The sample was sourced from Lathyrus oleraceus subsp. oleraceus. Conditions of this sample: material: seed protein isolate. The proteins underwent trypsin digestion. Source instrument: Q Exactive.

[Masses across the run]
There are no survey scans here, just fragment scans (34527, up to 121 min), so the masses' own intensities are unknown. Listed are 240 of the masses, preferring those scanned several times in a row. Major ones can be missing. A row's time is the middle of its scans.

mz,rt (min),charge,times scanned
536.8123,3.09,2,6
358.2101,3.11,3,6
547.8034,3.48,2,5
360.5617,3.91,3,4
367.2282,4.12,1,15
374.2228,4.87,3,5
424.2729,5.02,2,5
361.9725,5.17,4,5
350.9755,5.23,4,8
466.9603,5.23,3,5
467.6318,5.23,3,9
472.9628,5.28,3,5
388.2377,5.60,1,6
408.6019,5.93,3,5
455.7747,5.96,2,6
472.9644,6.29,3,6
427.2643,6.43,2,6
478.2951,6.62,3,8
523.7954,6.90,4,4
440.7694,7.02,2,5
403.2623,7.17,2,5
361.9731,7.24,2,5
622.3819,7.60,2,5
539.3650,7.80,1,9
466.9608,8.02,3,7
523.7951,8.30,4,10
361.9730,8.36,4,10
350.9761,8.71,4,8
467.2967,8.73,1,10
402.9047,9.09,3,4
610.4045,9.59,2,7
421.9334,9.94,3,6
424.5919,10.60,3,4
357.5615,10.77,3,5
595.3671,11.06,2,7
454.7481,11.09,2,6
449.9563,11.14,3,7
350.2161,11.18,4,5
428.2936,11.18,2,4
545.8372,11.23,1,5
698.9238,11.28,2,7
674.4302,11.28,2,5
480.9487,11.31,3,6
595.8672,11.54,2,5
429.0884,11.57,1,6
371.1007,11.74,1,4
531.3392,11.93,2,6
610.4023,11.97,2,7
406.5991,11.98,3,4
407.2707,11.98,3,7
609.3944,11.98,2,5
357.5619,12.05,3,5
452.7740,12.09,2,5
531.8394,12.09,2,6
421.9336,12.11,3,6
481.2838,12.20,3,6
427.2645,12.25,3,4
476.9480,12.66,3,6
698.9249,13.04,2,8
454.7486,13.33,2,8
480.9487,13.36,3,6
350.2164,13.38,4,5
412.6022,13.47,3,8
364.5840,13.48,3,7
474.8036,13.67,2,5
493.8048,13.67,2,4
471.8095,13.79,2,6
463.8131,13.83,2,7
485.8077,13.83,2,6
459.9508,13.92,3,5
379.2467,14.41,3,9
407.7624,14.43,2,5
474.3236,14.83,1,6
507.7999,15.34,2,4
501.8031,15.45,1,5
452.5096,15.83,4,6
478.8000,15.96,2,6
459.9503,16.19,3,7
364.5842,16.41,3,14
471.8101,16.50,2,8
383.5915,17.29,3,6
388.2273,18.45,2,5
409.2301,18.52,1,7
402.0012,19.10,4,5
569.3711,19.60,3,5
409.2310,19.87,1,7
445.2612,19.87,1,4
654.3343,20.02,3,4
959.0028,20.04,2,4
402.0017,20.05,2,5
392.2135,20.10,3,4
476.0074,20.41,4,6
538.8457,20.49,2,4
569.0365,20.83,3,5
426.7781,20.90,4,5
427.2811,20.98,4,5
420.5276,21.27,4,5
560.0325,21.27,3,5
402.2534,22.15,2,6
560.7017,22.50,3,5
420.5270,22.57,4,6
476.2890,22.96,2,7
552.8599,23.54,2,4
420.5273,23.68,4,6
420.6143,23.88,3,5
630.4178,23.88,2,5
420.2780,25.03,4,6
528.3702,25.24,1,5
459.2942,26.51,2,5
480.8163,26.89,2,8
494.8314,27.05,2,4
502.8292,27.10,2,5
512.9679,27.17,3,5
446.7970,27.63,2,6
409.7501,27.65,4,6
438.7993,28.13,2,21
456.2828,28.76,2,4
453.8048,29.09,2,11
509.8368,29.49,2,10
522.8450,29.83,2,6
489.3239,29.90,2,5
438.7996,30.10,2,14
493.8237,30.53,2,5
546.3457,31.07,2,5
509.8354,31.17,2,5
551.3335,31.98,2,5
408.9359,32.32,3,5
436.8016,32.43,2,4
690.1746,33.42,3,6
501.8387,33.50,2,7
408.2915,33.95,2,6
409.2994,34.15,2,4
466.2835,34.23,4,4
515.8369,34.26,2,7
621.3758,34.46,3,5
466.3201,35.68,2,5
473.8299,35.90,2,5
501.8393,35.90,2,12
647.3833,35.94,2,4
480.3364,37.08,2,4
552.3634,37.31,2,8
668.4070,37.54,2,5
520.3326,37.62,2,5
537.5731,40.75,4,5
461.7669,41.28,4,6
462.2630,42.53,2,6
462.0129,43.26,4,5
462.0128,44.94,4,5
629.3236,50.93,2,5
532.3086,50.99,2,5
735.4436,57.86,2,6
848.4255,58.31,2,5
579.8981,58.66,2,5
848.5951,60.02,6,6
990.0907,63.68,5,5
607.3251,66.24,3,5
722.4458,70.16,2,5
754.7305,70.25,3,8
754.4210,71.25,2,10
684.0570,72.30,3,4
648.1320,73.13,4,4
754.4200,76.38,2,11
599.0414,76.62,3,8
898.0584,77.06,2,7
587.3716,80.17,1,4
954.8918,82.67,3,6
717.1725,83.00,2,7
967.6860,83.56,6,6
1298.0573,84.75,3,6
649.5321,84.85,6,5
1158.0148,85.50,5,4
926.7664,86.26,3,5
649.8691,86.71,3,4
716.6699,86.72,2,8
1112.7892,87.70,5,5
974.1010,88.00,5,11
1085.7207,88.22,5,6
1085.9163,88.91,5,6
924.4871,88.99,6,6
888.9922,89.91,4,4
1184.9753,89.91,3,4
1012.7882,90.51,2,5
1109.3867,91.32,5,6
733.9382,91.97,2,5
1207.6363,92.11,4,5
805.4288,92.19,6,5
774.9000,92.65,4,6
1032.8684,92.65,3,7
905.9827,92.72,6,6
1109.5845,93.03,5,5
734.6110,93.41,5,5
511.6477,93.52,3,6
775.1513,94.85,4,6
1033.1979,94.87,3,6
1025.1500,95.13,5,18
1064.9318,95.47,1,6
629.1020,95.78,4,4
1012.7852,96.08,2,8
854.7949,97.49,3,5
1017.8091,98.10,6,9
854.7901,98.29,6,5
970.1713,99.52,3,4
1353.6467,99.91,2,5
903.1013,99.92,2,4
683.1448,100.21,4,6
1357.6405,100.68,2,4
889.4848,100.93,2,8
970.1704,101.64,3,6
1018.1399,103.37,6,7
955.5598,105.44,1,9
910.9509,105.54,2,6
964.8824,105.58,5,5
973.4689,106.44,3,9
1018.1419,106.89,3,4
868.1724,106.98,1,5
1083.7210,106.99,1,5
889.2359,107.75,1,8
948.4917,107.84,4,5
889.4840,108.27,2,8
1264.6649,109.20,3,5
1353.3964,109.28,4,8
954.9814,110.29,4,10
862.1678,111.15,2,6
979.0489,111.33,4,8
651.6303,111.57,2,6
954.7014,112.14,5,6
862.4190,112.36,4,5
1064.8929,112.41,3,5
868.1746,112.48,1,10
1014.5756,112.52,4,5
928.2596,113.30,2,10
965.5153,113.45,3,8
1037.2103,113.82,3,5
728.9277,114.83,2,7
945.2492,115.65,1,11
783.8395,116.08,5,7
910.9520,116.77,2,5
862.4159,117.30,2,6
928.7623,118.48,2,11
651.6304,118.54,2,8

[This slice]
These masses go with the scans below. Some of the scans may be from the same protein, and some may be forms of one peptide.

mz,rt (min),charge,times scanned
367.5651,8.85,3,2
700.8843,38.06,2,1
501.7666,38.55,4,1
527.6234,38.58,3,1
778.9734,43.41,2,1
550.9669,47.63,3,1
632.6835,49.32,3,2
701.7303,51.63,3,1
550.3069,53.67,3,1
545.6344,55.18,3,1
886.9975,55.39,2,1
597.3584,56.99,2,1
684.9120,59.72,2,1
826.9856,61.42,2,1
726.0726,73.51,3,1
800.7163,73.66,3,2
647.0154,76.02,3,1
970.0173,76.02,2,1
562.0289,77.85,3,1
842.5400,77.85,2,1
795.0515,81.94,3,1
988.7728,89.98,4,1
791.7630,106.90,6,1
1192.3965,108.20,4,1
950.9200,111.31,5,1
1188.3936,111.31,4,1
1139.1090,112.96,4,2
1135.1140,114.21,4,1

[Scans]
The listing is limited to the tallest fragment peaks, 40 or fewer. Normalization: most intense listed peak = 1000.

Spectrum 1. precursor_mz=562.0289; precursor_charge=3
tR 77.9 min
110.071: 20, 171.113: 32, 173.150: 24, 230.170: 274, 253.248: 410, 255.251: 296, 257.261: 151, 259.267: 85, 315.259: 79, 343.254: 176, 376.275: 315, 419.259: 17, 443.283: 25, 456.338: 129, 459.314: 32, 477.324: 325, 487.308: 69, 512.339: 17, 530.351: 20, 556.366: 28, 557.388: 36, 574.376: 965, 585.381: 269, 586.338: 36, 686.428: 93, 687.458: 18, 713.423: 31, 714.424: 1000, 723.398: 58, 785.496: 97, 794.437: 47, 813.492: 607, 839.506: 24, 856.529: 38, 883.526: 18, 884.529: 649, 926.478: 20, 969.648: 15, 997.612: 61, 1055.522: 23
Putative peptide: [TMT6plex]-ILEEVALIPTK[TMT6plex] (firm)
Protein: 40S ribosomal protein S17 (KIW84_010967, A0A9D4YMK1)
Explained peaks: y1 376.275 | y2 477.324 | y3 574.376 | y4 687.458 | b1 343.254 | b2 456.338 | b3 585.381 | b4 714.424 | b5 813.492 | b6 884.529 | b7 997.612 | y2-H2O 459.314 | y3-H2O 556.366 | a1 315.259 | a3 557.388 | a4 686.428 | a5 785.496 | a6 856.529 | int(VA) 171.113 | whole tag 230.170

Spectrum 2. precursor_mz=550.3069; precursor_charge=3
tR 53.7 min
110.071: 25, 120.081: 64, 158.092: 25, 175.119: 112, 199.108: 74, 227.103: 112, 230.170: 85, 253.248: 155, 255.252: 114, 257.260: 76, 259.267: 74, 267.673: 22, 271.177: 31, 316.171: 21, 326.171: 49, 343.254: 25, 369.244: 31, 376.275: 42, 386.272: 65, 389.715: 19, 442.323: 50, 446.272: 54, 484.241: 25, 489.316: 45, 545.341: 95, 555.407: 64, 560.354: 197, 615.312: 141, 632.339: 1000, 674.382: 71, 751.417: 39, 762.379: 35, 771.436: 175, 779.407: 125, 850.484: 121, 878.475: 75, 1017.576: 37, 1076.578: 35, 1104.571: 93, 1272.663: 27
Putative peptide: [TMT6plex]-RMDFVPEVSAIR (firm)
Protein: 40S ribosomal protein S17 (KIW84_010967, A0A9D4YMK1)
Explained peaks: y1 175.119 | y4 446.272 | y5 545.341 | y6 674.382 | y7 771.436 | y9 1017.576 | b1 386.272 | b3 632.339 | b4 779.407 | b5 878.475 | b7 1104.571 | y1-NH3 158.092 | y2-NH3 271.177 | b3-NH3 615.312 | b4-NH3 762.379 | b9-H2O 1272.663 | a2 489.316 | a4 751.417 | a5 850.484 | a7 1076.578 | int(PE-CO) 199.108 | int(PE) 227.103 | int(VPE) 326.171 | int(PEVSA) 484.241 | imm F 120.081 | whole tag 230.170

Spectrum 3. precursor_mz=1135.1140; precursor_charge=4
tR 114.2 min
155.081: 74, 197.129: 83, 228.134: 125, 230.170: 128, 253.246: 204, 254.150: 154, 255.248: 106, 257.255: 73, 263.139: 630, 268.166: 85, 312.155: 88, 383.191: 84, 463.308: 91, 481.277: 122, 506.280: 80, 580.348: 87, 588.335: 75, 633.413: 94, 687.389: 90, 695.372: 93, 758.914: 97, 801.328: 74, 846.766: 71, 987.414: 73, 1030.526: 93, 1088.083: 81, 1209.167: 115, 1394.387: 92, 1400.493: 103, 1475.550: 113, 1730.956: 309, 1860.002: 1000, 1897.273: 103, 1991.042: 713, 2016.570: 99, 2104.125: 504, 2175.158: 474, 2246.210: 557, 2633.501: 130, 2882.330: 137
Putative peptide: [TMT6plex]-TDQIEVDK[TMT6plex]ETLEMLAALGMSEIPGVVQVDPVAVQPIPF (good)
Protein: 40S ribosomal protein S17 (KIW84_010967, A0A9D4YMK1)
Explained peaks: y2 263.139 | b4 687.389 | b7 1030.526 | b9^2 758.914 | b11 1730.956 | b12 1860.002 | b13 1991.042 | b14 2104.125 | b15 2175.158 | b15^2 1088.083 | b16 2246.210 | int(PG) 155.081 | int(PV) 197.129 | int(VQ) 228.134 | int(PGV) 254.150 | int(IPG) 268.166 | int(VDP) 312.155 | int(DPVA) 383.191 | int(PGVVQ) 481.277 | int(PGVVQV) 580.348 | whole tag 230.170

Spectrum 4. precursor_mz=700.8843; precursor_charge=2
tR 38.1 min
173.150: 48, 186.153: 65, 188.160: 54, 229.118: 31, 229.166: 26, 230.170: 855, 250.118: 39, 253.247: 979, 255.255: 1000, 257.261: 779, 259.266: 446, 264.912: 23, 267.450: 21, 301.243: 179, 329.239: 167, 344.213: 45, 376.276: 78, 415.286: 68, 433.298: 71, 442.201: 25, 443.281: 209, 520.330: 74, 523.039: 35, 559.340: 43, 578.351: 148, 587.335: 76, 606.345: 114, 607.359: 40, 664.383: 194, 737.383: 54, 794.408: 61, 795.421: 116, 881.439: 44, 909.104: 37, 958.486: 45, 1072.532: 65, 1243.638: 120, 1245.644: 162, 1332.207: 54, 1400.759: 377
Putative peptide: [TMT6plex]-VNYMGSSGK[TMT6plex] (firm)
Protein: 3-hydroxyisobutyrate dehydrogenase-like 1, mitochondrial (KIW84_070474, A0A9D4VGU5)
Explained peaks: y1 376.276 | y2 433.298 | y3 520.330 | y4 607.359 | y5 664.383 | y6 795.421 | y7 958.486 | y8 1072.532 | b1 329.239 | b2 443.281 | b3 606.345 | b4 737.383 | b5 794.408 | b6 881.439 | a1 301.243 | a2 415.286 | a3 578.351 | prec 1400.759 | whole tag 230.170

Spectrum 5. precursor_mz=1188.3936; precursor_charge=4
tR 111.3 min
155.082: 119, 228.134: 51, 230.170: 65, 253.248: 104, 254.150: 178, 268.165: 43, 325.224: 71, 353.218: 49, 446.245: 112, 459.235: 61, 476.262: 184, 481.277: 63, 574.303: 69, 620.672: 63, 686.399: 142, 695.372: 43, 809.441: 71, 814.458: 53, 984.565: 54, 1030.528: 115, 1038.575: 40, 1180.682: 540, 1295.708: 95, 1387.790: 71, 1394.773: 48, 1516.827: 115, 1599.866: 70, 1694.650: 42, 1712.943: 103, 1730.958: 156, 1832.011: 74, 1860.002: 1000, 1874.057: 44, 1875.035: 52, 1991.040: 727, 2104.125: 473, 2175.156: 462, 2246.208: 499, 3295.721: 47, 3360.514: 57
Against scan 3, the neutral mass is about 213.12 Da heavier. Recurring here: that scan's b7, b11, b12, b13, b14, b15 and b16. Shifted by that mass: that scan's y2 to 476.262 (y4 here).
Putative peptide: [TMT6plex]-TDQIEVDK[TMT6plex]ETLEMLAALGMSEIPGVVQVDPVAVQPIPFGR (firm)
Protein: 40S ribosomal protein S17 (KIW84_010967, A0A9D4YMK1)
Explained peaks: y4 476.262 | y6 686.399 | y7 814.458 | y9 984.565 | y11 1180.682 | y12 1295.708 | y13 1394.773 | y18 1875.035 | b2 446.245 | b3 574.303 | b7 1030.528 | b8 1387.790 | b9 1516.827 | b10^2 809.441 | b11 1730.958 | b12 1860.002 | b13 1991.040 | b14 2104.125 | b15 2175.156 | b16 2246.208 | y4-NH3 459.235 | b10-H2O 1599.866 | b11-H2O 1712.943 | a12 1832.011 | int(PG) 155.082 | int(VQ) 228.134 | int(PGV) 254.150 | int(IPG) 268.165 | int(PGVV) 353.218 | int(PGVVQ) 481.277 | whole tag 230.170

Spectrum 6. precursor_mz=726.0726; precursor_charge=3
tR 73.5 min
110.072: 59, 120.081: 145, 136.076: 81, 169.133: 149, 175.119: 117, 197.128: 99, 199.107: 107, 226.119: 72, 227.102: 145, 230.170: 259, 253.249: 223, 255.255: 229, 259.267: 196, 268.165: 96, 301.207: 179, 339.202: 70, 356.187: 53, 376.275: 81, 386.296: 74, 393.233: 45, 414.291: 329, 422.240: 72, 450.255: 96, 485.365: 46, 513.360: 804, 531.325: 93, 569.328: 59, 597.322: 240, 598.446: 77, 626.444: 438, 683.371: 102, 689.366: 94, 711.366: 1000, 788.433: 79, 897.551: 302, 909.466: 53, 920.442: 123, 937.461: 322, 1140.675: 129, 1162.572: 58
Putative peptide: [TMT6plex]-YGFNPEVGSVGIPVAATIR (firm)
Protein: Lysosomal beta A mannosidase (KIW84_064049, A0A9D5A8K4)
Explained peaks: y1 175.119 | y5 531.325 | y9 897.551 | y12 1140.675 | b1 393.233 | b2 450.255 | b3 597.322 | b4 711.366 | b6 937.461 | b6-NH3 920.442 | b9-H2O 1162.572 | a3 569.328 | a4 683.371 | a6 909.466 | int(PV-CO) 169.133 | int(PV) 197.128 | int(PE-CO) 199.107 | int(PE) 227.102 | int(GIP) 268.165 | int(PVAA) 339.202 | imm F 120.081 | imm Y 136.076 | whole tag 230.170

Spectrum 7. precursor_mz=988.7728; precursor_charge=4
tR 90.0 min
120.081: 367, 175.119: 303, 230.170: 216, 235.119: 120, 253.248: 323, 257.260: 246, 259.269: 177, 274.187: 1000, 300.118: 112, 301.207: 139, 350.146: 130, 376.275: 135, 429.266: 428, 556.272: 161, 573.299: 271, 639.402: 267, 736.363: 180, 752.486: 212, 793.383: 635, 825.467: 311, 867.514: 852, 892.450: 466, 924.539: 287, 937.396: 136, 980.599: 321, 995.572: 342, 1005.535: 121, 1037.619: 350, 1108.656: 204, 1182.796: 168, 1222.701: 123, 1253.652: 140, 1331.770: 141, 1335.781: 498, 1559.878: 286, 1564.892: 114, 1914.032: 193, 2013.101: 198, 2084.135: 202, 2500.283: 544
Putative peptide: [TMT6plex]-AQPLLDIGANLAASPHDVASQSDVVFTIVGYPSDVR (firm)
Protein: 3-hydroxyisobutyrate dehydrogenase-like 1, mitochondrial (KIW84_070474, A0A9D4VGU5)
Explained peaks: y1 175.119 | y2 274.187 | y5 573.299 | y6 736.363 | y7 793.383 | y8 892.450 | y9 1005.535 | y11 1253.652 | b1 301.207 | b2 429.266 | b4 639.402 | b5 752.486 | b6 867.514 | b7 980.599 | b8 1037.619 | b9 1108.656 | b10 1222.701 | b11 1335.781 | b14 1564.892 | b17 1914.032 | b18 2013.101 | b19 2084.135 | y5-NH3 556.272 | int(PH) 235.119 | int(PSD) 300.118 | int(PHD) 350.146 | imm F 120.081 | whole tag 230.170

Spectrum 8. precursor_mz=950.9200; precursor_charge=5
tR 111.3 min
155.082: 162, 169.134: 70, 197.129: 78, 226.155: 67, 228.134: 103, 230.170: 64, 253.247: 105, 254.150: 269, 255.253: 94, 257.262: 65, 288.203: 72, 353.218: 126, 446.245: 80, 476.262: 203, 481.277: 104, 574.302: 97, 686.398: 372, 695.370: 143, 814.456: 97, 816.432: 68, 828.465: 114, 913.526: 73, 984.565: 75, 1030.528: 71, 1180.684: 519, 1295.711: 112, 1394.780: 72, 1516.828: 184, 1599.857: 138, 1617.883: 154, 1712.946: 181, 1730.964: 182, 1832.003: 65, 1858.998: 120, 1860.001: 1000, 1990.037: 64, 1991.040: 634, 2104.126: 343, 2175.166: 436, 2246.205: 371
Same neutral mass as scan 5, at another charge and at about the same time. Recurring here: scan 5's b16, y4, y6, y7, y9, y11, y12 and y13.
Putative peptide: [TMT6plex]-TDQIEVDK[TMT6plex]ETLEMLAALGMSEIPGVVQVDPVAVQPIPFGR (firm)
Protein: 40S ribosomal protein S17 (KIW84_010967, A0A9D4YMK1)
Explained peaks: y4 476.262 | y6 686.398 | y7 814.456 | y8 913.526 | y9 984.565 | y11 1180.684 | y12 1295.711 | y13 1394.780 | b2 446.245 | b3 574.302 | b5 816.432 | b7 1030.528 | b9 1516.828 | b10 1617.883 | b11 1730.964 | b12 1860.001 | b13 1991.040 | b14 2104.126 | b15 2175.166 | b16 2246.205 | b10-H2O 1599.857 | b11-H2O 1712.946 | a12 1832.003 | int(PG) 155.082 | int(PV-CO) 169.134 | int(PV) 197.129 | int(VQ) 228.134 | int(PGV) 254.150 | int(PGVV) 353.218 | int(PGVVQ) 481.277 | whole tag 230.170

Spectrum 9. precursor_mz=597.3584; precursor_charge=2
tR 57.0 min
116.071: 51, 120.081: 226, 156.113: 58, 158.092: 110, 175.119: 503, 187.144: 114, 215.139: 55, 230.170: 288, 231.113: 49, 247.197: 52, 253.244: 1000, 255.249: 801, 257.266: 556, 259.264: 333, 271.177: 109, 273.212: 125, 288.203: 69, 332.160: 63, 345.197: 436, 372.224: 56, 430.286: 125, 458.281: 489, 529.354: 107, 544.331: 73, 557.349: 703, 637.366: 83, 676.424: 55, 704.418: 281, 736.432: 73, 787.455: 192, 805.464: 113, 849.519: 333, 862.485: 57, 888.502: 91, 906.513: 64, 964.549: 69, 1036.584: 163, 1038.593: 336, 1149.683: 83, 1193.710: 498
Putative peptide: [TMT6plex]-DLVFTTIR (firm)
Protein: Uncharacterized protein (KIW84_021645, A0A9D4Y8S3)
Explained peaks: y1 175.119 | y2 288.203 | y5 637.366 | y6 736.432 | y7 849.519 | b1 345.197 | b2 458.281 | b3 557.349 | b4 704.418 | b5 805.464 | b6 906.513 | y1-NH3 158.092 | y2-NH3 271.177 | y3-NH3 372.224 | b5-H2O 787.455 | b6-H2O 888.502 | a2 430.286 | a3 529.354 | a4 676.424 | prec 1193.710 | int(TI-CO) 187.144 | int(TI) 215.139 | imm F 120.081 | whole tag 230.170

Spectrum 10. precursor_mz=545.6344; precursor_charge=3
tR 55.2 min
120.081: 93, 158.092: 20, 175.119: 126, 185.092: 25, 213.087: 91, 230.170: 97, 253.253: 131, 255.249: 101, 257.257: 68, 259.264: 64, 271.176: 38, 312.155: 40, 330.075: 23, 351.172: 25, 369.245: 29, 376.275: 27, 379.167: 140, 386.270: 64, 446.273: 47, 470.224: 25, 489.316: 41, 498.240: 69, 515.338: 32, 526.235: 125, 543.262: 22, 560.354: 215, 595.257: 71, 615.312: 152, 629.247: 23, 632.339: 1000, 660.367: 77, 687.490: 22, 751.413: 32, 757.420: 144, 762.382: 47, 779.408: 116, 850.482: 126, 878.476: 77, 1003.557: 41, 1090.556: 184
Putative peptide: [TMT6plex]-RMDFVPDVSAIR (firm)
Protein: a variant or close relative of 40S ribosomal protein S17 (KIW84_010967, A0A9D4YMK1)
Explained peaks: y1 175.119 | y4 446.273 | y6 660.367 | y7 757.420 | y9 1003.557 | b1 386.270 | b3 632.339 | b4 779.408 | b5 878.476 | b7 1090.556 | y1-NH3 158.092 | y2-NH3 271.176 | b3-NH3 615.312 | b4-NH3 762.382 | a2 489.316 | a4 751.413 | a5 850.482 | int(PD-CO) 185.092 | int(PD) 213.087 | int(VPD) 312.155 | int(PDVSA) 470.224 | imm F 120.081 | whole tag 230.170

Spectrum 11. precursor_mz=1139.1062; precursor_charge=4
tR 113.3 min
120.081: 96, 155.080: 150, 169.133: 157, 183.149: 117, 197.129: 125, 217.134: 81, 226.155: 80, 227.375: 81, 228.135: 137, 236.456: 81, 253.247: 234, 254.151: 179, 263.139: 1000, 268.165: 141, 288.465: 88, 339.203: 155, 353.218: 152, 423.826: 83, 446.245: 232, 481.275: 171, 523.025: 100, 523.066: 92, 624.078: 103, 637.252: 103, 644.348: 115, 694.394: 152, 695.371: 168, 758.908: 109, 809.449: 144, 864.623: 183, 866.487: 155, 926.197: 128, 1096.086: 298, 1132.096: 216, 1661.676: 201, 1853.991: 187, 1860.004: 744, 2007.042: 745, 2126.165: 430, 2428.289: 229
Putative peptide: [TMT6plex]-TDQIEVDK[TMT6plex]ETLEM[Oxidation]LAALGMSEIPGVVQVDPVAVQPIPF (speculative) or [TMT6plex]-TDQIEVDK[TMT6plex]ETLEMLAALGMSEIP[Oxidation]GVVQVDPVAVQPIPF (speculative) or [TMT6plex]-TDQIEVDK[TMT6plex]ETLEMLAALGM[Oxidation]SEIPGVVQVDPVAVQPIPF (speculative)
The fragments leave the site open.
Protein: 40S ribosomal protein S17 (KIW84_010967, A0A9D4YMK1), if the peptide is right
Explained peaks, assuming the first: y2 263.139 | b2 446.245 | b8^2 694.394 | b9^2 758.908 | b10^2 809.449 | b12 1860.004 | b13 2007.042 | b15^2 1096.086 | int(PV-CO) 169.133 | int(PV) 197.129 | int(VQ) 228.135 | int(PGV) 254.151 | int(IPG) 268.165 | int(QPI) 339.203 | int(PGVV) 353.218 | int(PGVVQ) 481.275 | imm F 120.081

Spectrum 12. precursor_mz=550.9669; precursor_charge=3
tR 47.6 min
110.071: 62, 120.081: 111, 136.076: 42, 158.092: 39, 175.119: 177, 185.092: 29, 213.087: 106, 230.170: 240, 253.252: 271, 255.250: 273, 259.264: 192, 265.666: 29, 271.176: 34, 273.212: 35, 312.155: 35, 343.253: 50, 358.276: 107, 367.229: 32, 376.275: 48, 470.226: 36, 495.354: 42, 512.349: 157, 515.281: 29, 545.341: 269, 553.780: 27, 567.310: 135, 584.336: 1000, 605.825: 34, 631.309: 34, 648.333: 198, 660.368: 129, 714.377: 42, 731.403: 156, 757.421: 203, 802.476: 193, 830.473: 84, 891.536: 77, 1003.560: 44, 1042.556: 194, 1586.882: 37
Against scan 10, the neutral mass is about 16.00 Da heavier. The peaks in common include that scan's y1, y6, y7 and y9. Shifted by that mass: that scan's b3 to 648.333.
Putative peptide: [TMT6plex]-RM[Oxidation]DFVPDVSAIR (good)
Protein: a variant or close relative of 40S ribosomal protein S17 (KIW84_010967, A0A9D4YMK1)
Explained peaks: y1 175.119 | y5 545.341 | y6 660.368 | y7 757.421 | y9 1003.560 | b3 648.333 | b7^2 553.780 | y1-NH3 158.092 | y2-NH3 271.176 | b3-CH4SO 584.336 | b3-NH3 631.309 | b4-CH4SO 731.403 | b5-CH4SO 830.473 | b7-CH4SO 1042.556 | a1 358.276 | int(VPD) 312.155 | int(PDVSA) 470.226 | imm F 120.081 | whole tag 230.170

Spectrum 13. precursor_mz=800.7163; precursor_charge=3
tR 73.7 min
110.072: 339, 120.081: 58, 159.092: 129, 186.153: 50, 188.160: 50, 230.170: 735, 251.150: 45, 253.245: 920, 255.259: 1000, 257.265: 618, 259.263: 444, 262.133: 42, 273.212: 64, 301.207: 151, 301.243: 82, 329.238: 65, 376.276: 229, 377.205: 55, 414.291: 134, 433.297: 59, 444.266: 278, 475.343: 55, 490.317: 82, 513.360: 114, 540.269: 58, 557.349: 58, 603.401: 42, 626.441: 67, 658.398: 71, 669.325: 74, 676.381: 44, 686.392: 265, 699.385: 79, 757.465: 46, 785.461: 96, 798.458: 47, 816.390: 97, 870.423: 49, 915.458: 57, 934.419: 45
Putative peptide: [+229.1629]-M[+15.9949]PMVDDAQGWC[+45.9877]AEAINK[+229.1629] picked at isotope +1 (tentative)
Protein: Uncharacterized protein (KIW84_021645, A0A9D4Y8S3), if the peptide is right
Explained peaks: y1 376.276 | y2 490.317 | y3 603.401 | b1 377.205 | b6 934.419 | b6-CH4SO 870.423 | imm W 159.092 | whole tag 230.170

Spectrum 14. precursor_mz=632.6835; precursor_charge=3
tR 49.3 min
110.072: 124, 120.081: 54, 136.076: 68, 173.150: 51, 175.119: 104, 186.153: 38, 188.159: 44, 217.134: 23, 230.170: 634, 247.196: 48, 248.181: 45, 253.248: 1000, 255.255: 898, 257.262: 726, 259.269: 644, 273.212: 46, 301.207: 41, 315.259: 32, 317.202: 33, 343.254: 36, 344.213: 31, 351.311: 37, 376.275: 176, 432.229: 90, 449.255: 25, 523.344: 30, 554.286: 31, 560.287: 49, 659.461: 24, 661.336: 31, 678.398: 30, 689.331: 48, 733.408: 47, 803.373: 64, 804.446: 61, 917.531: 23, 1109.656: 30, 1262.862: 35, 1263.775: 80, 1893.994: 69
Putative peptide: [TMT6plex]-LFNEALYHSSQK[TMT6plex] picked at isotope +1 (fair)
Protein: Uncharacterized protein (KIW84_030684, A0A9D4XR52), if the peptide is right
Explained peaks: y1 376.275 | y4 678.398 | b1 343.254 | b4 733.408 | b5 804.446 | b6 917.531 | a1 315.259 | imm H 110.072 | imm F 120.081 | imm Y 136.076 | whole tag 230.170

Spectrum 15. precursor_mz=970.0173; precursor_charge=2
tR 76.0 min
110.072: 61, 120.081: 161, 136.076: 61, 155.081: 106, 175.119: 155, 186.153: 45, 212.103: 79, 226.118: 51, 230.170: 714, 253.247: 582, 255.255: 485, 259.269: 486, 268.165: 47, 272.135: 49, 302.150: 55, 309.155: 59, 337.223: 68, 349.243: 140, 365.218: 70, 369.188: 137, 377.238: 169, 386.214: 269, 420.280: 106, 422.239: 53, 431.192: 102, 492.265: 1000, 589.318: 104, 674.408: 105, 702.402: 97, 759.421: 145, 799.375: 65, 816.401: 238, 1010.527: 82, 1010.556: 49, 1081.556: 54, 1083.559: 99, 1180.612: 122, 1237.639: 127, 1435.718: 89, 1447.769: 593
Putative peptide: [TMT6plex]-FDPIGPPGLPGFEPNR (firm)
Protein: PI31 proteasome regulator N-terminal domain-containing protein (KIW84_034312, A0A9D4XY92)
Explained peaks: y1 175.119 | y3 386.214 | y7 816.401 | y10 1083.559 | y11 1180.612 | y12 1237.639 | y14 1447.769 | b1 377.238 | b2 492.265 | b3 589.318 | b4 702.402 | b5 759.421 | b8 1010.556 | y2-NH3 272.135 | y3-NH3 369.188 | y7-NH3 799.375 | a1 349.243 | a4 674.408 | int(GP) 155.081 | int(PN) 212.103 | int(PIG) 268.165 | int(PGF) 302.150 | int(GPPG) 309.155 | int(PIGP) 365.218 | int(PGLPG) 422.239 | int(PGFE) 431.192 | imm F 120.081 | whole tag 230.170

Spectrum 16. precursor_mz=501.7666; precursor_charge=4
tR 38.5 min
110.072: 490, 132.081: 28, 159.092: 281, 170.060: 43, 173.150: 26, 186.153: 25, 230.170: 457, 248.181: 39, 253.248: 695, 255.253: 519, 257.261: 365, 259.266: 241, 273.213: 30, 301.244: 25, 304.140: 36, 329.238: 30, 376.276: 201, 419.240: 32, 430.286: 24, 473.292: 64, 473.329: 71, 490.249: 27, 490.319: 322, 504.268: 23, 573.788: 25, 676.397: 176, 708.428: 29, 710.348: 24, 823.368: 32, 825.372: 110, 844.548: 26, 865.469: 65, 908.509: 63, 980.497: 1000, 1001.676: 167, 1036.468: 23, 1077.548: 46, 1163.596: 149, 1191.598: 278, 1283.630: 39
Putative peptide: [+229.1629]-C[+45.9877]K[+229.1629]EDPNHWNK[+229.1629] (good)
Protein: Sucrose synthase 2 (SUS2, O24301)
Explained peaks: y1 376.276 | y2 490.319 | y3 676.397 | b3 865.469 | b4 980.497 | b5 1077.548 | b6 1191.598 | y2-NH3 473.292 | y6-NH3^2 504.268 | a2 708.428 | a6 1163.596 | imm H 110.072 | imm W 159.092 | whole tag 230.170

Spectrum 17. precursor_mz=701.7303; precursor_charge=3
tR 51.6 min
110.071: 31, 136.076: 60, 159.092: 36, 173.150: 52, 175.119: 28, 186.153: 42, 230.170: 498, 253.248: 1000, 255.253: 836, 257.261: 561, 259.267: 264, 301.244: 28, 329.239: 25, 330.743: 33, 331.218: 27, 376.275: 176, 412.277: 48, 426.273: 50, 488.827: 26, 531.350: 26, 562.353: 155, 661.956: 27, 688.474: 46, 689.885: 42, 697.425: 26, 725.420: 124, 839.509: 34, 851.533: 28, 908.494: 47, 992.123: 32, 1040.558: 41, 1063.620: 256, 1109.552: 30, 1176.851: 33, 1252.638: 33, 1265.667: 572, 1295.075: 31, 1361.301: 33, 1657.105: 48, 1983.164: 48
Putative peptide: [TMT6plex]-TK[TMT6plex]YPDSDIYWK[TMT6plex] (firm)
Protein: Sucrose synthase 2 (SUS2, O24301)
Explained peaks: y1 376.275 | y2 562.353 | y3 725.420 | y6 1040.558 | y8 1252.638 | b1 331.218 | b2 688.474 | b3 851.533 | b3^2 426.273 | b5 1063.620 | b7 1265.667 | b8^2 689.885 | imm Y 136.076 | imm W 159.092 | whole tag 230.170

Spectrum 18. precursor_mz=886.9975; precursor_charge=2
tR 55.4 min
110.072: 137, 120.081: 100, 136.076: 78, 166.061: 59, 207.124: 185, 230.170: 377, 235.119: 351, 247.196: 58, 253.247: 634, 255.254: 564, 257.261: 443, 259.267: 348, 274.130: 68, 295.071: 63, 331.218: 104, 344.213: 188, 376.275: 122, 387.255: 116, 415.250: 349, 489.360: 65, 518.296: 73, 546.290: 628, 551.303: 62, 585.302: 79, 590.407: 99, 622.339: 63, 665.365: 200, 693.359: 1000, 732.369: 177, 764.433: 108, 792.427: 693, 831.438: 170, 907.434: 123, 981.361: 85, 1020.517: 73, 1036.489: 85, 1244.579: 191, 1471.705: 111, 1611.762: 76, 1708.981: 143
Putative peptide: [TMT6plex]-TYGASM[Oxidation]DLVTLK[TMT6plex] (good)
Protein: Uncharacterized protein (KIW84_021645, A0A9D4Y8S3)
Explained peaks: y1 376.275 | y2 489.360 | y3 590.407 | b1 331.218 | b3 551.303 | b4 622.339 | b7-CH4SO 907.434 | b8-CH4SO 1020.517 | imm Y 136.076 | whole tag 230.170

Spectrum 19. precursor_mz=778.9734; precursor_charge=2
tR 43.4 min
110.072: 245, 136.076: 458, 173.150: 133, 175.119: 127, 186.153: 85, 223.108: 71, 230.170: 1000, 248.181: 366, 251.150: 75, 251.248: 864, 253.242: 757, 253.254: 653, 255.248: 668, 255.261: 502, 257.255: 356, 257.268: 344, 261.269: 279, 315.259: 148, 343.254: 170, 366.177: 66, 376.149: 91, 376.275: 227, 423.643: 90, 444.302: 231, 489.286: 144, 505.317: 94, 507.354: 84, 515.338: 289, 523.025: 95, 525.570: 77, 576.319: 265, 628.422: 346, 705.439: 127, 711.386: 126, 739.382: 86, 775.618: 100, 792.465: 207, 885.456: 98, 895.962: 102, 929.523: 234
Putative peptide: [TMT6plex]-LTALHSSIEK[TMT6plex] (firm)
Protein: Sucrose synthase 2 (SUS2, O24301)
Explained peaks: y1 376.275 | y2 505.317 | y4 705.439 | y5 792.465 | y6 929.523 | b1 343.254 | b2 444.302 | b3 515.338 | b4 628.422 | a1 315.259 | imm H 110.072 | whole tag 230.170

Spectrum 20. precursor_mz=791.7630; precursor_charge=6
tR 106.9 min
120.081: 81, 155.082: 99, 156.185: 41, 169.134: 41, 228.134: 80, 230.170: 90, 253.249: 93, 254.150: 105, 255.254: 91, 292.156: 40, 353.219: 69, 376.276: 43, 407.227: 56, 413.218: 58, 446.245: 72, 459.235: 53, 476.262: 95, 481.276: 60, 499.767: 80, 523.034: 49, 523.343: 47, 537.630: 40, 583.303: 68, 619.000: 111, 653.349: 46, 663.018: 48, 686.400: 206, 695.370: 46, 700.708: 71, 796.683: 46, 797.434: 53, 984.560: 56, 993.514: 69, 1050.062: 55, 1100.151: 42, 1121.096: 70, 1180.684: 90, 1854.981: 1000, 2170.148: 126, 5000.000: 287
Putative peptide: [TMT6plex]-TDHIEVDK[TMT6plex]ETLDMLAALGMSEIPGVVQVDPVAVQPIPFGR (good)
Protein: a variant or close relative of 40S ribosomal protein S17 (KIW84_010967, A0A9D4YMK1)
Explained peaks: y4 476.262 | y6 686.400 | y9 984.560 | y11 1180.684 | b2 446.245 | b3 583.303 | b3^2 292.156 | b5^2 413.218 | b12 1854.981 | b12^3 619.000 | b13^2 993.514 | b14^2 1050.062 | b15 2170.148 | b16^2 1121.096 | y4-NH3 459.235 | y7-NH3 797.434 | int(PG) 155.082 | int(VQ) 228.134 | int(PGV) 254.150 | int(PGVV) 353.219 | int(PGVVQ) 481.276 | imm F 120.081 | whole tag 230.170

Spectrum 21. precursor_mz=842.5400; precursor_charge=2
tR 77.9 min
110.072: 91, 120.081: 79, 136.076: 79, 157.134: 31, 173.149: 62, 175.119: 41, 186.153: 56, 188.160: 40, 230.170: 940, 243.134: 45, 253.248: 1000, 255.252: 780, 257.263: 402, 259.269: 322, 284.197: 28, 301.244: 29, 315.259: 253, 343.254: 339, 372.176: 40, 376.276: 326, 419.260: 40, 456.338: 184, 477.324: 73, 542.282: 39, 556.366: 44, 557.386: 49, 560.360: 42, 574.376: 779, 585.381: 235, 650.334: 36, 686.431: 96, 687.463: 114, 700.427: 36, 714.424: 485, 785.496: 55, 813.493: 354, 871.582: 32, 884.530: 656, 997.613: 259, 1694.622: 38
The same neutral mass as scan 1, in a different charge state and at about the same time. The peaks in common include that scan's b4, b5, b6, b7, y1, y2, y3 and y4.
Putative peptide: [TMT6plex]-ILEEVALIPTK[TMT6plex] (firm)
Protein: 40S ribosomal protein S17 (KIW84_010967, A0A9D4YMK1)
Explained peaks: y1 376.276 | y2 477.324 | y3 574.376 | y4 687.463 | y6 871.582 | b1 343.254 | b2 456.338 | b3 585.381 | b4 714.424 | b5 813.493 | b6 884.530 | b7 997.613 | y3-H2O 556.366 | a1 315.259 | a3 557.386 | a4 686.431 | a5 785.496 | int(LE) 243.134 | int(VAL) 284.197 | int(LEE) 372.176 | whole tag 230.170

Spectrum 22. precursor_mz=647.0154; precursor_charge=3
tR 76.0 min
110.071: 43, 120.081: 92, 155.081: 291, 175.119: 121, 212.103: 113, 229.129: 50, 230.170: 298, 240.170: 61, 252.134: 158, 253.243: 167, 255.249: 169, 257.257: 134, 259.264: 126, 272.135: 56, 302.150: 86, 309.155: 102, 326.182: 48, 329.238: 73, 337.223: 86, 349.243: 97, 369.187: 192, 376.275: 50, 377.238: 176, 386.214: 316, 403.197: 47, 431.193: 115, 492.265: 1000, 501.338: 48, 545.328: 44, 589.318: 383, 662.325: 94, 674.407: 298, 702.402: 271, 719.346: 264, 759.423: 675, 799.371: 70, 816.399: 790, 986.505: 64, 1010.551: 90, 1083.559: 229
The same neutral mass as scan 15, at another charge and at about the same time. Recurring here: that scan's b3, b4, b5, b8, y1, y3, y7 and y10.
Putative peptide: [TMT6plex]-FDPIGPPGLPGFEPNR (firm)
Protein: PI31 proteasome regulator N-terminal domain-containing protein (KIW84_034312, A0A9D4XY92)
Explained peaks: y1 175.119 | y3 386.214 | y5 662.325 | y6 719.346 | y7 816.399 | y9 986.505 | y10 1083.559 | b1 377.238 | b2 492.265 | b3 589.318 | b4 702.402 | b5 759.423 | b8 1010.551 | y2-NH3 272.135 | y3-NH3 369.187 | y7-NH3 799.371 | a1 349.243 | a4 674.407 | int(GP) 155.081 | int(PN) 212.103 | int(GPP) 252.134 | int(PGF) 302.150 | int(GPPG) 309.155 | int(PGFE) 431.193 | imm F 120.081 | whole tag 230.170

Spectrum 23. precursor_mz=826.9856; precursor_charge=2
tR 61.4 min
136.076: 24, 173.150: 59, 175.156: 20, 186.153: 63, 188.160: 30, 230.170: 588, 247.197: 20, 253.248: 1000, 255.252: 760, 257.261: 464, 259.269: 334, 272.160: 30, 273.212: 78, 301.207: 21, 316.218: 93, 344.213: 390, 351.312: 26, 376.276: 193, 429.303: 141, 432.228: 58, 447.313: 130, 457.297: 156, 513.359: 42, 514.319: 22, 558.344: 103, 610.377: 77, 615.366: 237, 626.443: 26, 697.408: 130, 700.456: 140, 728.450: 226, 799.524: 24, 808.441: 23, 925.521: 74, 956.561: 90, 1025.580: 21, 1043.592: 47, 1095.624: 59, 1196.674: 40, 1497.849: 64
Putative peptide: [TMT6plex]-NITGLVESYAK[TMT6plex] (firm)
Protein: Sucrose synthase 2 (SUS2, O24301)
Explained peaks: y1 376.276 | y2 447.313 | y3 610.377 | y4 697.408 | y6 925.521 | y8 1095.624 | y9 1196.674 | b1 344.213 | b2 457.297 | b3 558.344 | b4 615.366 | b5 728.450 | b7 956.561 | b8 1043.592 | y5-H2O 808.441 | b8-H2O 1025.580 | a1 316.218 | a2 429.303 | a5 700.456 | int(ITG) 272.160 | imm Y 136.076 | whole tag 230.170

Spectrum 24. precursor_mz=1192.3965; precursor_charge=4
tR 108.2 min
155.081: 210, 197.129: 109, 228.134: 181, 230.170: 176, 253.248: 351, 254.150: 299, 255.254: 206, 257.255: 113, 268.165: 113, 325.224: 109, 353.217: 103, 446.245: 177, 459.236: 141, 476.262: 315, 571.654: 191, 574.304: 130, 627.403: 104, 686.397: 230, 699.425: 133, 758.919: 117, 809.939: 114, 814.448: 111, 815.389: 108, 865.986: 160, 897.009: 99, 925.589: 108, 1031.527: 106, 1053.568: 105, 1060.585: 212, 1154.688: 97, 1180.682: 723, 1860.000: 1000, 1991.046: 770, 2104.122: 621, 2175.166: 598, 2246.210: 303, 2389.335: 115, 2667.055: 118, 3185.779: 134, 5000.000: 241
Compared with scan 8, the neutral mass is about 15.99 Da heavier. The peaks in common include that scan's b13, b14, b15, b16, y4, y6, y7 and y11.
Putative peptide: [TMT6plex]-TDQIEVDK[TMT6plex]ETLEMLAALGM[Oxidation]SEIPGVVQVDPVAVQPIPFGR (good)
Protein: 40S ribosomal protein S17 (KIW84_010967, A0A9D4YMK1)
Explained peaks: y4 476.262 | y6 686.397 | y7 814.448 | y11 1180.682 | b2 446.245 | b3 574.304 | b9^2 758.919 | b11^2 865.986 | b12 1860.000 | b13 1991.046 | b14 2104.122 | b15 2175.166 | b16 2246.210 | y4-NH3 459.236 | int(PG) 155.081 | int(PV) 197.129 | int(VQ) 228.134 | int(PGV) 254.150 | int(IPG) 268.165 | int(PGVV) 353.217 | whole tag 230.170

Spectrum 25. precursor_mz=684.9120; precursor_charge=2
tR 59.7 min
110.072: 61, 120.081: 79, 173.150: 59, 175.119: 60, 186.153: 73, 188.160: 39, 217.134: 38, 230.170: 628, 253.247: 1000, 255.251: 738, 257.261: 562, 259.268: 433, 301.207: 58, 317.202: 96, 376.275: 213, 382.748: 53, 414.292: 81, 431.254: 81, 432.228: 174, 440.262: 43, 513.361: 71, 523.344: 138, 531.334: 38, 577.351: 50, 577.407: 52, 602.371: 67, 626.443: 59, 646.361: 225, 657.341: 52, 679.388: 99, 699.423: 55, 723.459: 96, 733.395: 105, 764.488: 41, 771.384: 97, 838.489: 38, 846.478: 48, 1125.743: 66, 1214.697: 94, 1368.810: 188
Putative peptide: [TMT6plex]-STLDSIFK[TMT6plex] (firm)
Protein: Cytochrome P450 (KIW84_045014, A0A9D4XK08)
Explained peaks: y1 376.275 | y2 523.344 | y4 723.459 | y5 838.489 | b1 317.202 | b3 531.334 | b4 646.361 | b5 733.395 | b6 846.478 | prec 1368.810 | imm F 120.081 | whole tag 230.170

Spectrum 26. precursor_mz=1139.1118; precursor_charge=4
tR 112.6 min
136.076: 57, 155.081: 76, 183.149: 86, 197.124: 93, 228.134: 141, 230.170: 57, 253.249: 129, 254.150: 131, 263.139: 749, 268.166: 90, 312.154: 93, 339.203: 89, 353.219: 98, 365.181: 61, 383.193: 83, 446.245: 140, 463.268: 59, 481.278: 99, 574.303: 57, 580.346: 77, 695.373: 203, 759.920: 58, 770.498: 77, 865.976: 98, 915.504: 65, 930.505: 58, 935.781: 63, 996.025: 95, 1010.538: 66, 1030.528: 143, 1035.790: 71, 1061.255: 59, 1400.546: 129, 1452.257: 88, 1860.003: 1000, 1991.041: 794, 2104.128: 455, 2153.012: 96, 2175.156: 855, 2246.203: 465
Relative to scan 3, the neutral mass is about 15.99 Da heavier. The peaks in common include scan 3's b7, b12, b13, b14, b15, b16 and y2.
Putative peptide: [TMT6plex]-TDQIEVDK[TMT6plex]ETLEMLAALGMSEIP[Oxidation]GVVQVDPVAVQPIPF (tentative) or [TMT6plex]-TDQIEVDK[TMT6plex]ETLEMLAALGM[Oxidation]SEIPGVVQVDPVAVQPIPF (speculative)
The fragments leave the site open.
Protein: 40S ribosomal protein S17 (KIW84_010967, A0A9D4YMK1), if the peptide is right
Explained peaks, assuming the first: y2 263.139 | b2 446.245 | b3 574.303 | b6 915.504 | b7 1030.528 | b11^2 865.976 | b12 1860.003 | b12^2 930.505 | b13 1991.041 | b13^2 996.025 | b14 2104.128 | b15 2175.156 | b16 2246.203 | int(VQ) 228.134 | int(PVA) 268.166 | int(VDP) 312.154 | int(QPI) 339.203 | int(DPVA) 383.193 | whole tag 230.170

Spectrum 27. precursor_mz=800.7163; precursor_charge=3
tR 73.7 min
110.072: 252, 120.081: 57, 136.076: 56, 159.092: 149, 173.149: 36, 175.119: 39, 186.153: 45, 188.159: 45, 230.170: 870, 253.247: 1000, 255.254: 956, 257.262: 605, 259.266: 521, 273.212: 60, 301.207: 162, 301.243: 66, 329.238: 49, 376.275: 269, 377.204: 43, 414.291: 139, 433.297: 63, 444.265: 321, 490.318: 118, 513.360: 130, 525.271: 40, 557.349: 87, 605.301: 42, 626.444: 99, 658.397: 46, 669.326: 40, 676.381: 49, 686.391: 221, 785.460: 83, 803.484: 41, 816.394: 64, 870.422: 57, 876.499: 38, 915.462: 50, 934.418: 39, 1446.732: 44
Putative peptide: [+229.1629]-M[+15.9949]PMVDDAQGWC[+45.9877]AEAINK[+229.1629] picked at isotope +1 (fair)
Protein: Uncharacterized protein (KIW84_021645, A0A9D4Y8S3), if the peptide is right
Explained peaks: y1 376.275 | y2 490.318 | y5 803.484 | b1 377.204 | b3 605.301 | b6 934.418 | b6-CH4SO 870.422 | imm W 159.092 | whole tag 230.170

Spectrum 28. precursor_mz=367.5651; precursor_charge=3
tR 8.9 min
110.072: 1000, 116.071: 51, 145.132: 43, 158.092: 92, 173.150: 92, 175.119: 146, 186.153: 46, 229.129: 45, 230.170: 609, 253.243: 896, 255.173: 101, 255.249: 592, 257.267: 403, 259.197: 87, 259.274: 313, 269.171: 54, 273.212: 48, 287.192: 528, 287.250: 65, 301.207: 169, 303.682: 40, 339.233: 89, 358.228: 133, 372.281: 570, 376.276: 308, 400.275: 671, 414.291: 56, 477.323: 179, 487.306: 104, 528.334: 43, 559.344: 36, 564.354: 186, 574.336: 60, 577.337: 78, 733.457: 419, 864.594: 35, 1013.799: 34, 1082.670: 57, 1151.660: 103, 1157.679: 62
Putative peptide: no reliable match

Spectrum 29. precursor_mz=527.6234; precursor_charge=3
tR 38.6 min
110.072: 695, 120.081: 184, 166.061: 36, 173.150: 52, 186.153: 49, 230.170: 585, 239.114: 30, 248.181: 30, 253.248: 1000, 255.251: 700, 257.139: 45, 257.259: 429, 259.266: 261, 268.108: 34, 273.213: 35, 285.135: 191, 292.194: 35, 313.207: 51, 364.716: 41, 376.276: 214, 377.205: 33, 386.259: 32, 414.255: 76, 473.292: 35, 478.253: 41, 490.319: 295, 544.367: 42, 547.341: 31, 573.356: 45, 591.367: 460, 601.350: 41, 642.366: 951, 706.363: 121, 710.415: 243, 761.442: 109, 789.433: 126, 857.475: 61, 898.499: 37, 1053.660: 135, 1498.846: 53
Putative peptide: [TMT6plex]-M[Oxidation]TLDFHTNK[TMT6plex] (firm)
Protein: 40S ribosomal protein S17 (KIW84_010967, A0A9D4YMK1)
Explained peaks: y1 376.276 | y2 490.319 | y3 591.367 | y4^2 364.716 | b1 377.205 | b2 478.253 | b4 706.363 | y2-NH3 473.292 | y3-H2O 573.356 | y4-H2O 710.415 | y5-H2O 857.475 | b2-CH4SO 414.255 | b4-CH4SO 642.366 | b5-CH4SO 789.433 | imm H 110.072 | imm F 120.081 | whole tag 230.170

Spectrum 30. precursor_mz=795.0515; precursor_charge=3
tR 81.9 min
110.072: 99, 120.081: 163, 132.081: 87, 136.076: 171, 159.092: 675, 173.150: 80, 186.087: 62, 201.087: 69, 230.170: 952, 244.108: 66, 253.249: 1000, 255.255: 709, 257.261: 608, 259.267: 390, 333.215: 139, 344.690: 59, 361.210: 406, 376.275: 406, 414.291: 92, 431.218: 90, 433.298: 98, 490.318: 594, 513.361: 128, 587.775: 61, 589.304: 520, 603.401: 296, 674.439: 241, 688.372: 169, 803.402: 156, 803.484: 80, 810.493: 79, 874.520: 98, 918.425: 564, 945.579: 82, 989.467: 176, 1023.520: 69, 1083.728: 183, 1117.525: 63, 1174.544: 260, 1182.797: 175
Putative peptide: [+229.1629]-MPMVDDAQGWC[+45.9877]AEAINK[+229.1629] (good)
Protein: Uncharacterized protein (KIW84_021645, A0A9D4Y8S3)
Explained peaks: y1 376.275 | y2 490.318 | y3 603.401 | y4 674.439 | y5 803.484 | y6 874.520 | y7 1023.520 | b1 361.210 | b3 589.304 | b4 688.372 | b5 803.402 | b6 918.425 | b7 989.467 | b8 1117.525 | b9 1174.544 | a1 333.215 | int(QG) 186.087 | int(AE) 201.087 | int(GW) 244.108 | imm W 159.092 | whole tag 230.170

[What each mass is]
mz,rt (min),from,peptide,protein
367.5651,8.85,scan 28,unknown,-
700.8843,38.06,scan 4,[TMT6plex]-VNYMGSSGK[TMT6plex],"3-hydroxyisobutyrate dehydrogenase-like 1, mitochondrial (A0A9D4VGU5)"
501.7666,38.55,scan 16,[+229.1629]-C[+45.9877]K[+229.1629]EDPNHWNK[+229.1629],SUS2
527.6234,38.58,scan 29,[TMT6plex]-M[Oxidation]TLDFHTNK[TMT6plex],40S ribosomal protein S17 (A0A9D4YMK1)
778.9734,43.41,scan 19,[TMT6plex]-LTALHSSIEK[TMT6plex],SUS2
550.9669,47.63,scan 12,[TMT6plex]-RM[Oxidation]DFVPDVSAIR,a variant or close relative of 40S ribosomal protein S17 (A0A9D4YMK1)
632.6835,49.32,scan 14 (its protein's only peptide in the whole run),[TMT6plex]-LFNEALYHSSQK[TMT6plex] picked at isotope +1 (uncertain),"Uncharacterized protein (A0A9D4XR52), if the peptide is right (rests on one peptide)"
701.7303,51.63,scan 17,[TMT6plex]-TK[TMT6plex]YPDSDIYWK[TMT6plex],SUS2
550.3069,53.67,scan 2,[TMT6plex]-RMDFVPEVSAIR,40S ribosomal protein S17 (A0A9D4YMK1)
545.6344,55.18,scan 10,[TMT6plex]-RMDFVPDVSAIR,a variant or close relative of 40S ribosomal protein S17 (A0A9D4YMK1)
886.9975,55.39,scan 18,[TMT6plex]-TYGASM[Oxidation]DLVTLK[TMT6plex],Uncharacterized protein (A0A9D4Y8S3)
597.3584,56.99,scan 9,[TMT6plex]-DLVFTTIR,Uncharacterized protein (A0A9D4Y8S3)
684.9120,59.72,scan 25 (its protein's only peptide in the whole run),[TMT6plex]-STLDSIFK[TMT6plex],Cytochrome P450 (A0A9D4XK08) (rests on one peptide)
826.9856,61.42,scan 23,[TMT6plex]-NITGLVESYAK[TMT6plex],SUS2
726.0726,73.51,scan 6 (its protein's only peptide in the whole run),[TMT6plex]-YGFNPEVGSVGIPVAATIR,Lysosomal beta A mannosidase (A0A9D5A8K4) (rests on one peptide)
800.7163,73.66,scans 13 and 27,[+229.1629]-M[+15.9949]PMVDDAQGWC[+45.9877]AEAINK[+229.1629] picked at isotope +1 (uncertain),"Uncharacterized protein (A0A9D4Y8S3), if the peptide is right"
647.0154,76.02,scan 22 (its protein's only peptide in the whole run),[TMT6plex]-FDPIGPPGLPGFEPNR,PI31 proteasome regulator N-terminal domain-containing protein (A0A9D4XY92) (rests on one peptide)
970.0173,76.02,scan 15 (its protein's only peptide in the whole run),[TMT6plex]-FDPIGPPGLPGFEPNR,PI31 proteasome regulator N-terminal domain-containing protein (A0A9D4XY92) (rests on one peptide)
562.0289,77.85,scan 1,[TMT6plex]-ILEEVALIPTK[TMT6plex],40S ribosomal protein S17 (A0A9D4YMK1)
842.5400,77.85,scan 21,[TMT6plex]-ILEEVALIPTK[TMT6plex],40S ribosomal protein S17 (A0A9D4YMK1)
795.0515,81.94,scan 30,[+229.1629]-MPMVDDAQGWC[+45.9877]AEAINK[+229.1629],Uncharacterized protein (A0A9D4Y8S3)
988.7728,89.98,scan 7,[TMT6plex]-AQPLLDIGANLAASPHDVASQSDVVFTIVGYPSDVR,"3-hydroxyisobutyrate dehydrogenase-like 1, mitochondrial (A0A9D4VGU5)"
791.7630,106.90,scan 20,[TMT6plex]-TDHIEVDK[TMT6plex]ETLDMLAALGMSEIPGVVQVDPVAVQPIPFGR,a variant or close relative of 40S ribosomal protein S17 (A0A9D4YMK1)
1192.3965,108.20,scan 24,[TMT6plex]-TDQIEVDK[TMT6plex]ETLEMLAALGM[Oxidation]SEIPGVVQVDPVAVQPIPFGR,40S ribosomal protein S17 (A0A9D4YMK1)
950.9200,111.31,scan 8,[TMT6plex]-TDQIEVDK[TMT6plex]ETLEMLAALGMSEIPGVVQVDPVAVQPIPFGR,40S ribosomal protein S17 (A0A9D4YMK1)
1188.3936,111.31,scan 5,[TMT6plex]-TDQIEVDK[TMT6plex]ETLEMLAALGMSEIPGVVQVDPVAVQPIPFGR,40S ribosomal protein S17 (A0A9D4YMK1)
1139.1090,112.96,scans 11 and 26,[TMT6plex]-TDQIEVDK[TMT6plex]ETLEMLAALGMSEIP[Oxidation]GVVQVDPVAVQPIPF (uncertain),"40S ribosomal protein S17 (A0A9D4YMK1), if the peptide is right"
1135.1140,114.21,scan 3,[TMT6plex]-TDQIEVDK[TMT6plex]ETLEMLAALGMSEIPGVVQVDPVAVQPIPF,40S ribosomal protein S17 (A0A9D4YMK1)

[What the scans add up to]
- Scans 1, 2, 3, 5, 8, 10, 12, 20, 21, 24 and 29: 7 peptides of 40S ribosomal protein S17 (KIW84_010967, A0A9D4YMK1) or of its close relatives. Scans 11 and 26 may belong here too.
- Scans 4 and 7: 2 peptides of 3-hydroxyisobutyrate dehydrogenase-like 1, mitochondrial (KIW84_070474, A0A9D4VGU5). These scans cover residues 74-109 and 195-203 of its 334 residues.
- Scans 9, 18 and 30: 3 peptides of Uncharacterized protein (KIW84_021645, A0A9D4Y8S3). These scans cover residues 166-173 and 251-279 of its 281 residues. Scans 13 and 27 may belong here too.
- Scans 16, 17, 19 and 23: 4 peptides of Sucrose synthase 2 (SUS2, O24301). These scans cover residues 444-454, 544-553, 587-597 and 733-742 of its 809 residues.